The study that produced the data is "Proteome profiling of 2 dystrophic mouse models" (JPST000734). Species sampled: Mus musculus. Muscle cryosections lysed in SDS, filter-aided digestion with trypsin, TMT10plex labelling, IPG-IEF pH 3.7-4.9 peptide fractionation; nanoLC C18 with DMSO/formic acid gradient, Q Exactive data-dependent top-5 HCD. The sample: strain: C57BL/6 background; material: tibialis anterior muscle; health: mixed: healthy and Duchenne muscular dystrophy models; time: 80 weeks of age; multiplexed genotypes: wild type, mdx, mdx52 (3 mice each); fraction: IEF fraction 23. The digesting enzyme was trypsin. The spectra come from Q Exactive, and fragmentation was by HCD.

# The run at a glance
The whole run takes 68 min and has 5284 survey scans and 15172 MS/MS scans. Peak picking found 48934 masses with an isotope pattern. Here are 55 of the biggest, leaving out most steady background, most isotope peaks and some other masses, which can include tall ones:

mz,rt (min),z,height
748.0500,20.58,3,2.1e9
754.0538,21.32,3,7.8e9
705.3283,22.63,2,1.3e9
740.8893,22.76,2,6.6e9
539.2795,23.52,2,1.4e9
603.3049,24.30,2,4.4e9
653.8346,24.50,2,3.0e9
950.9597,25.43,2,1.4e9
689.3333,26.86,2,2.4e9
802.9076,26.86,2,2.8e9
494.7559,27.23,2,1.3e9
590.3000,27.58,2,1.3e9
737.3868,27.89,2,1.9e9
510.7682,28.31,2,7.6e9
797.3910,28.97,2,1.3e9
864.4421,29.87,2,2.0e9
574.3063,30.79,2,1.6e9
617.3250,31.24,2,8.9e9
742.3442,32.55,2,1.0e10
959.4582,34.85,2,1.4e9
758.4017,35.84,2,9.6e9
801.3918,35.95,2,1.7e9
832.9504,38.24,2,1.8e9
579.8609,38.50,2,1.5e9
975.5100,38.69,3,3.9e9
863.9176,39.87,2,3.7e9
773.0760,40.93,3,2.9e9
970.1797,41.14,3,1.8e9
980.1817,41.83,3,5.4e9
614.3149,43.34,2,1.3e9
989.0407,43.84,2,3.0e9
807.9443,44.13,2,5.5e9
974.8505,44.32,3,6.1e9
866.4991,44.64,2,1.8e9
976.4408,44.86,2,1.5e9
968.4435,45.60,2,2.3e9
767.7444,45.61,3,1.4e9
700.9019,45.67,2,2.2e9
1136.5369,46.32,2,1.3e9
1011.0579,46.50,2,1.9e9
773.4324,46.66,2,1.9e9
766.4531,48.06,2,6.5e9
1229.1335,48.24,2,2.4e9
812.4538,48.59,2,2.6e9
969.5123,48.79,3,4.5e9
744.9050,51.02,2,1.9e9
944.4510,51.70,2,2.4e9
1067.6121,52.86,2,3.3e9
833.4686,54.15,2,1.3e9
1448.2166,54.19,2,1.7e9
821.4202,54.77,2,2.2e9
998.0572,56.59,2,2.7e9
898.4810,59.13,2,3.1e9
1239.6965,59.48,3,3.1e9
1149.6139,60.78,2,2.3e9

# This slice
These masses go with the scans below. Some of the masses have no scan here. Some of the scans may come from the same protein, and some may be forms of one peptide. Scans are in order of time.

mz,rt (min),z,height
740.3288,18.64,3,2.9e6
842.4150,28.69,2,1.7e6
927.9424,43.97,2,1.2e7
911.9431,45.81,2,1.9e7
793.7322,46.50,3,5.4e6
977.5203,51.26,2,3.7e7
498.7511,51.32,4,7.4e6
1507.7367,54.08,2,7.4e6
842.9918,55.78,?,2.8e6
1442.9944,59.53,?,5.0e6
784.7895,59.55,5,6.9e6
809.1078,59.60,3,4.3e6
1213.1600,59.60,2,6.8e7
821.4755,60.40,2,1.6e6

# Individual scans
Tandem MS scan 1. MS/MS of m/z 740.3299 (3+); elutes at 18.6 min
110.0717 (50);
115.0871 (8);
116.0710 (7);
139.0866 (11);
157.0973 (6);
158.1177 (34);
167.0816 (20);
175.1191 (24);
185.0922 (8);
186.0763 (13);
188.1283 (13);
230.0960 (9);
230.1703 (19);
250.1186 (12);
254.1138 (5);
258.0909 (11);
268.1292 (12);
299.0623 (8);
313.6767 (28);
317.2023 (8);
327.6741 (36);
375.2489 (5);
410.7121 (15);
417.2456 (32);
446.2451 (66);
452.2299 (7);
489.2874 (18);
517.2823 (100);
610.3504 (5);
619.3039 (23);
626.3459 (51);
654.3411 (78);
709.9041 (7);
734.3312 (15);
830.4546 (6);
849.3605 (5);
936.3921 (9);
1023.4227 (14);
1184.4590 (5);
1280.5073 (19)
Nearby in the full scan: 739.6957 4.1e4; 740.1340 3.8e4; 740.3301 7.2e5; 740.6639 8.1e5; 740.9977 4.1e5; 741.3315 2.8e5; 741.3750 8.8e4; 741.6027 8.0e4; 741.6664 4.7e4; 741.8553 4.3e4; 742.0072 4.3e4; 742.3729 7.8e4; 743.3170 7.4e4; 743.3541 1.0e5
Leading candidate: [TMT6plex]-SEAHPSTPC[Carbamidomethyl]SSDDSDLER (near certain, 99%)
From: Vasodilator-stimulated phosphoprotein (Vasp, P70460)
Matched peaks:
110.0717,H immonium
157.0973,PS-CO internal
167.0816,PS-H2O internal
175.1191,y1
185.0922,PS internal
230.0960,PC[Carbamidomethyl]-CO internal
230.1703,tag ion
258.0909,PC[Carbamidomethyl] internal
317.2023,b1
327.6741,b4++
410.7121,b6-H2O++
417.2456,y3
446.2451,b2
489.2874,a3
517.2823,b3
619.3039,y5
626.3459,a4
654.3411,b4
734.3312,y6
849.3605,y7
936.3921,y8
1023.4227,y9
1280.5073,y11

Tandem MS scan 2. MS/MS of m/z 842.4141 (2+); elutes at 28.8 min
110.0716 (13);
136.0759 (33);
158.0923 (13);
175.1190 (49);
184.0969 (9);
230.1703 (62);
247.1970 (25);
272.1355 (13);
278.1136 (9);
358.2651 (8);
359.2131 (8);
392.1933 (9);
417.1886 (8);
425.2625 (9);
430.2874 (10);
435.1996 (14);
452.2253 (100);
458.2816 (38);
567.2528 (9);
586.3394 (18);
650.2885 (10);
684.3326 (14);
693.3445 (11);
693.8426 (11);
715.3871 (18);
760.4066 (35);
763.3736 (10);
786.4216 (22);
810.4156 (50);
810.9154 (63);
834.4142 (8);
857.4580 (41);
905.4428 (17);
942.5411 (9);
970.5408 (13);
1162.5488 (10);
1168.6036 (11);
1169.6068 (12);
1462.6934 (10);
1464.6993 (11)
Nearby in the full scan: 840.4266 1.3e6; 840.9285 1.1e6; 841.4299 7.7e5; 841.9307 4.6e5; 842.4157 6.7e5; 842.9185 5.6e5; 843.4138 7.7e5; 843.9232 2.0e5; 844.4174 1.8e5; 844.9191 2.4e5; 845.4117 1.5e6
Leading candidate: [TMT6plex]-K[Succinyl]QEAAIM[Oxidation]DYNR (very likely, 90%)
From: Laminin subunit gamma-1 (Lamc1, P02468)
Matched peaks:
136.0759,Y immonium
158.0923,y1-NH3
175.1190,y1
230.1703,tag ion
272.1355,y2-NH3
278.1136,YN internal
430.2874,a1
435.1996,y3-NH3
452.2253,y3
458.2816,b1
567.2528,y4
586.3394,b2
650.2885,y5-CH4SO
715.3871,b3
763.3736,y6-CH4SO
786.4216,b4
810.4156,precursor-CH4SO++
810.9154,precursor-CH4SO++ M+1
834.4142,y7-CH4SO
857.4580,b5
905.4428,y8-CH4SO
942.5411,a6
970.5408,b6
1162.5488,y10-CH4SO
1168.6036,b8-CH4SO
1169.6068,b8-CH4SO M+1

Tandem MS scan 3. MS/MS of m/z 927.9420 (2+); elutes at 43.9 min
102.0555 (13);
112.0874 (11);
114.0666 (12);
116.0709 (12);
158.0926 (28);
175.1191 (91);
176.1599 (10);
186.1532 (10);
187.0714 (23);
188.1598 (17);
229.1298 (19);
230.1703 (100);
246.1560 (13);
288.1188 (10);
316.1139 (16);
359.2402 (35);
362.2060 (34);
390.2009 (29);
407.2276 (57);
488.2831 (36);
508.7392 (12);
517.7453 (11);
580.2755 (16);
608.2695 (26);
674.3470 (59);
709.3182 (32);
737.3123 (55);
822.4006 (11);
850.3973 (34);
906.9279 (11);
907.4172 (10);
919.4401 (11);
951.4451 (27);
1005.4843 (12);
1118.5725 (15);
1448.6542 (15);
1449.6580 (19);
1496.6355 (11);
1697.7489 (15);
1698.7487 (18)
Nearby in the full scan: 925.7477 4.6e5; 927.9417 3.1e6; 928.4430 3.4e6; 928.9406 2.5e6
Leading candidate: [TMT6plex]-C[Carbamidomethyl]W[Dioxidation]ELTTEGEEIAR (very likely, 90%)
From: Phenylalanine--tRNA ligase alpha subunit (Farsa, Q8C0C7)
Matched peaks:
102.0555,E immonium
112.0874,R-NH3 immonium
158.0926,y1-NH3
175.1191,y1
187.0714,EG internal
229.1298,y2-NH3
230.1703,tag ion
246.1560,y2
288.1188,TEG internal
316.1139,EGE internal
359.2402,y3
362.2060,a1
390.2009,b1
488.2831,y4
580.2755,a2
608.2695,b2
674.3470,y6
709.3182,a3
737.3123,b3
822.4006,a4
850.3973,b4
951.4451,b5
1005.4843,y9
1118.5725,y10
1448.6542,y12-NH3
1449.6580,y12-NH3 M+1
1496.6355,b10

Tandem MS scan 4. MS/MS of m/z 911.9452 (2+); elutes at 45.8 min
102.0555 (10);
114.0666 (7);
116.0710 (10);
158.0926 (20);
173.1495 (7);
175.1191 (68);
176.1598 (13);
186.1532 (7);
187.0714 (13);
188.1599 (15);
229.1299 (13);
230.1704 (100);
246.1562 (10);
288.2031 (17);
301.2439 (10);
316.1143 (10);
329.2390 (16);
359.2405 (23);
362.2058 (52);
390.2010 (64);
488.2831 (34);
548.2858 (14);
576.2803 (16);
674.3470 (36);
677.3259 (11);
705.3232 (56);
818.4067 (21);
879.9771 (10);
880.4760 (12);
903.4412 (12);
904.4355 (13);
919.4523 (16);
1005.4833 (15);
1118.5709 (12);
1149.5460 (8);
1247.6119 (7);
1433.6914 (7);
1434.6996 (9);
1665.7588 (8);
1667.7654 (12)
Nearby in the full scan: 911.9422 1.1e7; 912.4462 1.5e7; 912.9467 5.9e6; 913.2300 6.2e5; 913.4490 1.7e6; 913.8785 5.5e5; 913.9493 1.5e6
Against scan 3, the neutral mass is about 31.99 Da lighter. Shared peaks include scan 3's b1, y1, y2, y3, y4, y6, y9 and y10. Moved by the same mass: that scan's b2 to 576.2803, b3 to 705.3232, b4 to 818.4067, b5 to 919.4523.
Leading candidate: [TMT6plex]-C[Carbamidomethyl]WELTTEGEEIAR (near certain, 99%)
From: Phenylalanine--tRNA ligase alpha subunit (Farsa, Q8C0C7)
Matched peaks:
102.0555,E immonium
158.0926,y1-NH3
175.1191,y1
187.0714,EG internal
229.1299,y2-NH3
230.1704,tag ion
246.1562,y2
316.1143,EGE internal
359.2405,y3
362.2058,a1
390.2010,b1
488.2831,y4
548.2858,a2
576.2803,b2
674.3470,y6
677.3259,a3
705.3232,b3
818.4067,b4
903.4412,precursor-NH3++
904.4355,y8
919.4523,b5
1005.4833,y9
1118.5709,y10
1149.5460,b7
1247.6119,y11
1433.6914,y12
1434.6996,y12 M+1

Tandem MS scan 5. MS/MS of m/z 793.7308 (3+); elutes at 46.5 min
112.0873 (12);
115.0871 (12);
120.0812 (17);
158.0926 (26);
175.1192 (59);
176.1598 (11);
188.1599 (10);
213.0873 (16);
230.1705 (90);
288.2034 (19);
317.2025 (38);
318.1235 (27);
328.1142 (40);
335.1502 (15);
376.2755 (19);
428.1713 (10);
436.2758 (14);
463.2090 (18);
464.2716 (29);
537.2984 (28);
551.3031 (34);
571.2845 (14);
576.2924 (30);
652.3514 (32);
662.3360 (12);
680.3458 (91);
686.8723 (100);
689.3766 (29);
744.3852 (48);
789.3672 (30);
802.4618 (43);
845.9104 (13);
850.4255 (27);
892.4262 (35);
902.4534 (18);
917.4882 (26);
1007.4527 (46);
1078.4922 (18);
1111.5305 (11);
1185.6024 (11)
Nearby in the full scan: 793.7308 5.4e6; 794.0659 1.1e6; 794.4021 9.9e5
Leading candidate: [TMT6plex]-SFSEPDDAVERDIILQC[Carbamidomethyl]R (near certain, 99%)
From: LIM domain only 7 (Lmo7, A0AAQ4VMW3)
Matched peaks:
112.0873,R-NH3 immonium
120.0812,F immonium
158.0926,y1-NH3
175.1192,y1
213.0873,PD internal
230.1705,tag ion
317.2025,b1
318.1235,y2-NH3
328.1142,PDD internal
335.1502,y2
436.2758,a2
463.2090,y3
464.2716,b2
537.2984,y8++
551.3031,b3
576.2924,y4
652.3514,a4
662.3360,b4-H2O
680.3458,b4
686.8723,y11++
689.3766,y5
744.3852,y12++
789.3672,b12++
802.4618,y6
845.9104,b13++
850.4255,y14++
892.4262,b6
902.4534,b14++
917.4882,y7
1007.4527,b7
1078.4922,b8
1185.6024,y9-NH3

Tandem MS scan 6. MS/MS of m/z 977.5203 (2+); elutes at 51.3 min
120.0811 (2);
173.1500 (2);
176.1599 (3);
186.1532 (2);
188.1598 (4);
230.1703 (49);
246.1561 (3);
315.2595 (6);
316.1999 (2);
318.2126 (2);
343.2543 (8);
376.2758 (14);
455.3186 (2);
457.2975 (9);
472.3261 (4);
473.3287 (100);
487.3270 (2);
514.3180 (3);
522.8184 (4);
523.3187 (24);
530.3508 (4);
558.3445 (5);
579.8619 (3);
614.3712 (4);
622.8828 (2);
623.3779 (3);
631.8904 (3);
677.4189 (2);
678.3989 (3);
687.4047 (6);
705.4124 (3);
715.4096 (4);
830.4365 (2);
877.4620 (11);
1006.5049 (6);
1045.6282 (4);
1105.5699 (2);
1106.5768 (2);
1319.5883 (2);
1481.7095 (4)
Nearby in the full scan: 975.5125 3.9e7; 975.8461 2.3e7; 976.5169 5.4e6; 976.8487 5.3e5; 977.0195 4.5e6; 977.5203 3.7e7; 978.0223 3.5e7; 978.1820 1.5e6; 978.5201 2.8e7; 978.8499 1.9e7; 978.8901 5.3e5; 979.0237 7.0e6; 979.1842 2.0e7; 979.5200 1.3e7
Leading candidate: [TMT6plex]-LNTFGDEVFNDPK[TMT6plex] (near certain, 99%)
From: a variant or close relative of Laminin subunit gamma-1 (Lamc1, P02468)
Matched peaks:
120.0811,F immonium
230.1703,tag ion
315.2595,a1
343.2543,b1
376.2758,y1
455.3186,y2-H2O
457.2975,b2
473.3287,y2
530.3508,a3
558.3445,b3
677.4189,a4
687.4047,b4-H2O
705.4124,b4
877.4620,b6
1006.5049,b7
1105.5699,b8
1106.5768,b8 M+1
1481.7095,b11

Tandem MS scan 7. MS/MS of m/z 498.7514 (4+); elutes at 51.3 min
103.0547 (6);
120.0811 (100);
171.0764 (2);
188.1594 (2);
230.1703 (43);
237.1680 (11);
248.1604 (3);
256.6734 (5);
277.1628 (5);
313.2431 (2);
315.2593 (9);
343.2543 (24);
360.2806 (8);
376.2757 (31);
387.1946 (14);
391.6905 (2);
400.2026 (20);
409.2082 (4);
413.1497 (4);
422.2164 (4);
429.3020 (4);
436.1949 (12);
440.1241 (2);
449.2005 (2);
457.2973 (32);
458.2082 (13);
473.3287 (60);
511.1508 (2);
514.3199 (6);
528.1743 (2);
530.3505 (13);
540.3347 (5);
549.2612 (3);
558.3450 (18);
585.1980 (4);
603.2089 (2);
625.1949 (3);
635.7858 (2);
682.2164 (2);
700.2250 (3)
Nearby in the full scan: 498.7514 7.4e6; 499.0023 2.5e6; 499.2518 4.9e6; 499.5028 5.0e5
Leading candidate: [TMT6plex]-LNTFGDEVFNDPK[TMT6plex] + a calcium ion in place of two protons (+37.947 Da) (site open) (toss-up, 40%)
From: a variant or close relative of Laminin subunit gamma-1 (Lamc1, P02468), if the peptide is right
Matched peaks:
120.0811,F immonium
230.1703,tag ion
237.1680,y2++
315.2593,a1
343.2543,b1
376.2757,y1
429.3020,a2
457.2973,b2
473.3287,y2
530.3505,a3
540.3347,b3-H2O
549.2612,y7-H2O++
558.3450,b3

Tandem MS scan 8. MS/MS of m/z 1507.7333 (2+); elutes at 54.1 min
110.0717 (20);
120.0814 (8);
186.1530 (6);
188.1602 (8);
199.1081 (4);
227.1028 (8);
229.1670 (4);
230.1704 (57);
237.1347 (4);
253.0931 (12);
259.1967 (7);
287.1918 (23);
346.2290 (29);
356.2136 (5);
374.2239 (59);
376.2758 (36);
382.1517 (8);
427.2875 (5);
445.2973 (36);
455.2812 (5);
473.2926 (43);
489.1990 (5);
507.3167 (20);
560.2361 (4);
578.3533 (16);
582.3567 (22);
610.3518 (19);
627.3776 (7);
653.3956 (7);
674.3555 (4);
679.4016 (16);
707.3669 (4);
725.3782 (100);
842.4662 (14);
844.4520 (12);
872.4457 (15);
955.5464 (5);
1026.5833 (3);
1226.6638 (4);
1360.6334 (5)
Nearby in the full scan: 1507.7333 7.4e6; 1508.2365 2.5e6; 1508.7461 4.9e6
Leading candidate: [TMT6plex]-GSVHDFPEFDANQDAEALYTAMK[TMT6plex] (near certain, 99%)
From: Annexin A6 (Anxa6, P14824)
Matched peaks:
110.0717,H immonium
120.0814,F immonium
199.1081,PE-CO internal
227.1028,PE internal
230.1704,tag ion
237.1347,VH internal
253.0931,HD internal
259.1967,a1
287.1918,b1
346.2290,a2
356.2136,b2-H2O
374.2239,b2
376.2758,y1
445.2973,a3
455.2812,b3-H2O
473.2926,b3
489.1990,DFPE internal
507.3167,y2
560.2361,PEFDA internal
578.3533,y3
582.3567,a4
610.3518,b4
679.4016,y4
707.3669,b5-H2O
725.3782,b5
842.4662,y5
844.4520,a6
872.4457,b6
955.5464,y6
1026.5833,y7
1226.6638,y9
1360.6334,b10

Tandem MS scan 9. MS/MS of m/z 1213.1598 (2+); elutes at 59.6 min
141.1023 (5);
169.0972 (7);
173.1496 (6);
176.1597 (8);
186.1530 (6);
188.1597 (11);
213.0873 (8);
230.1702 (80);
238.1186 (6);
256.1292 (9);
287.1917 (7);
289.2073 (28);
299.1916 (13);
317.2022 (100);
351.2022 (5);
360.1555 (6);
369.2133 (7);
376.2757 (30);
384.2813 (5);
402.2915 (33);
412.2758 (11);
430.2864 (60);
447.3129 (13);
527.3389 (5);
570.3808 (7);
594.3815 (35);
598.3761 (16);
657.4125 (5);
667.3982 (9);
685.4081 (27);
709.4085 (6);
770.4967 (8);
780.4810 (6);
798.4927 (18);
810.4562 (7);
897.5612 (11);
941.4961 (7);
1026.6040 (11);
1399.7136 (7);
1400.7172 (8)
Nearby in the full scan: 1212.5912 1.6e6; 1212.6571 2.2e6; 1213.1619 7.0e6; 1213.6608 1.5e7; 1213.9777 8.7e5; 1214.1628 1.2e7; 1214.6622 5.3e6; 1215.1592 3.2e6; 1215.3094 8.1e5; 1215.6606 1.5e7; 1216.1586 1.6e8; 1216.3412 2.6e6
Leading candidate: [TMT6plex]-SLPASLVEPDFVMTDFAK[TMT6plex] (near certain, 99%)
From: Ubiquitin-like modifier-activating enzyme 1 (Uba1, Q02053)
Matched peaks:
141.1023,PA-CO internal
169.0972,PA internal
213.0873,PD internal
230.1702,tag ion
238.1186,PAS-H2O internal
256.1292,PAS internal
289.2073,a1
317.2022,b1
360.1555,PDF internal
369.2133,LPAS internal
376.2757,y1
402.2915,a2
412.2758,b2-H2O
430.2864,b2
447.3129,y2
527.3389,b3
570.3808,a4
594.3815,y3
598.3761,b4
657.4125,a5
667.3982,b5-H2O
685.4081,b5
709.4085,y4
770.4967,a6
780.4810,b6-H2O
798.4927,b6
810.4562,y5
897.5612,b7
941.4961,y6
1026.6040,b8
1399.7136,y10
1400.7172,y10 M+1

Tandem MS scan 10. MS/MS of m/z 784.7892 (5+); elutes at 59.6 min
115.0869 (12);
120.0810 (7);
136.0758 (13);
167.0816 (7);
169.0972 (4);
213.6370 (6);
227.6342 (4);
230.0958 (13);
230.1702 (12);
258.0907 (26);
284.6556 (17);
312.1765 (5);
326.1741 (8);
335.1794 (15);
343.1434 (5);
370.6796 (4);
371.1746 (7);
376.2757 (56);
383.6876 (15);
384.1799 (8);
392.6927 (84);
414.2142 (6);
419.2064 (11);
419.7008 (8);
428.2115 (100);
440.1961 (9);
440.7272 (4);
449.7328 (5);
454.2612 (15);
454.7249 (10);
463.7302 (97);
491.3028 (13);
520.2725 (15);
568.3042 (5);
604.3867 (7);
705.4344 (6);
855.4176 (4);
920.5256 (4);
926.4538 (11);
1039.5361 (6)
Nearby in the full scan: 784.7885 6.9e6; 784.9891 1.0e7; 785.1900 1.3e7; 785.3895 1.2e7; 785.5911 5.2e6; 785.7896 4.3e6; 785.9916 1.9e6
Leading candidate: [TMT6plex]-SHNTDAALLPC[Carbamidomethyl]ISYPAFALDDEALFSQTLDK[TMT6plex] with a calcium ion in place of two protons (+37.947 Da); the site is not settled (toss-up, 40%)
From: Phosphorylase b kinase regulatory subunit beta (Phkb, Q7TSH2), if the peptide is right
Matched peaks:
120.0810,F immonium
136.0758,Y immonium
169.0972,PA internal
227.6342,b2++
230.0958,PC[Carbamidomethyl]-CO internal
230.1702,tag ion
258.0907,PC[Carbamidomethyl] internal
284.6556,b3++
326.1741,b4-H2O++
335.1794,b4++
371.1746,LPC[Carbamidomethyl] internal
376.2757,y1
383.6876,b5-H2O++
384.1799,b5-NH3++
392.6927,b5++
419.2064,b6-H2O++
419.7008,b6-NH3++
428.2115,b6++
454.2612,b2
454.7249,b7-H2O++
463.7302,b7++
491.3028,y2
520.2725,b8++
568.3042,b3
604.3867,y3
705.4344,y4
855.4176,b6
920.5256,y6
926.4538,b7
1039.5361,b8

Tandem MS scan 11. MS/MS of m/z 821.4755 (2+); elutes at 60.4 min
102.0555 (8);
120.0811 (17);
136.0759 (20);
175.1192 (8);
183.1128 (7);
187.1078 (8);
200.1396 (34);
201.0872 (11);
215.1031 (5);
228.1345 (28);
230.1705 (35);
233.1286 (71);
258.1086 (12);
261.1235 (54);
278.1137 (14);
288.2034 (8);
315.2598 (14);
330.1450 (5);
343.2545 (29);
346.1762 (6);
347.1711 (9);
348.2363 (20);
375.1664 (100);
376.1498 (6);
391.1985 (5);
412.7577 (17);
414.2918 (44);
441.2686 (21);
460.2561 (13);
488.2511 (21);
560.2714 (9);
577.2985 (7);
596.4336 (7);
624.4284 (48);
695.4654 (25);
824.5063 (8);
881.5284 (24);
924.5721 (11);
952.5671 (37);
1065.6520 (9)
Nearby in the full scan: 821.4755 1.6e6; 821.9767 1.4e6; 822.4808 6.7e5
Leading candidate: [TMT6plex]-IAPLAEGALPYNLA (near certain, 99%)
From: Electrogenic aspartate/glutamate antiporter SLC25A12, mitochondrial (Slc25a12, Q8BH59)
Matched peaks:
102.0555,E immonium
136.0759,Y immonium
230.1705,tag ion
258.1086,AEG internal
315.2598,a1
343.2545,b1
375.1664,PYN internal
391.1985,YNL internal
414.2918,b2
488.2511,LPYN internal
560.2714,y5-NH3
577.2985,y5
596.4336,a4
624.4284,b4
695.4654,b5
824.5063,b6
881.5284,b7
924.5721,a8
952.5671,b8
1065.6520,b9

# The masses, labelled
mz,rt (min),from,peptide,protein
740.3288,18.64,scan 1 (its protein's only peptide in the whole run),[TMT6plex]-SEAHPSTPC[Carbamidomethyl]SSDDSDLER,Vasp (rests on one peptide)
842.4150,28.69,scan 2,[TMT6plex]-K[Succinyl]QEAAIM[Oxidation]DYNR,Lamc1
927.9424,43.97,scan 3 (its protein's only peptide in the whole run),[TMT6plex]-C[Carbamidomethyl]W[Dioxidation]ELTTEGEEIAR,Farsa (rests on one peptide)
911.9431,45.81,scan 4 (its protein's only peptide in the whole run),[TMT6plex]-C[Carbamidomethyl]WELTTEGEEIAR,Farsa (rests on one peptide)
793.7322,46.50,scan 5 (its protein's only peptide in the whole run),[TMT6plex]-SFSEPDDAVERDIILQC[Carbamidomethyl]R,Lmo7 (rests on one peptide)
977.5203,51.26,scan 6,[TMT6plex]-LNTFGDEVFNDPK[TMT6plex],a variant or close relative of Lamc1
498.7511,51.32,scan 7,"[TMT6plex]-LNTFGDEVFNDPK[TMT6plex] and a calcium ion in place of two protons (+37.947 Da), position not fixed by the fragments (only a guess)","a variant or close relative of Lamc1, if the peptide is right"
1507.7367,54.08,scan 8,[TMT6plex]-GSVHDFPEFDANQDAEALYTAMK[TMT6plex],Anxa6
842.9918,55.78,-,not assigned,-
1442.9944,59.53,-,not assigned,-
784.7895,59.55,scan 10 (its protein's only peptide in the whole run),"[TMT6plex]-SHNTDAALLPC[Carbamidomethyl]ISYPAFALDDEALFSQTLDK[TMT6plex] plus a calcium ion in place of two protons (+37.947 Da), site not determined (only a guess)","Phkb, if the peptide is right (rests on one peptide)"
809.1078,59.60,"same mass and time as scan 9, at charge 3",[TMT6plex]-SLPASLVEPDFVMTDFAK[TMT6plex],Uba1
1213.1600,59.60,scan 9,[TMT6plex]-SLPASLVEPDFVMTDFAK[TMT6plex],Uba1
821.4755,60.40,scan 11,[TMT6plex]-IAPLAEGALPYNLA,Slc25a12

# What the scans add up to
- Scans 2 and 6: 2 peptides of Laminin subunit gamma-1 (Lamc1, P02468) or of its close relatives. Scan 7 may belong here too.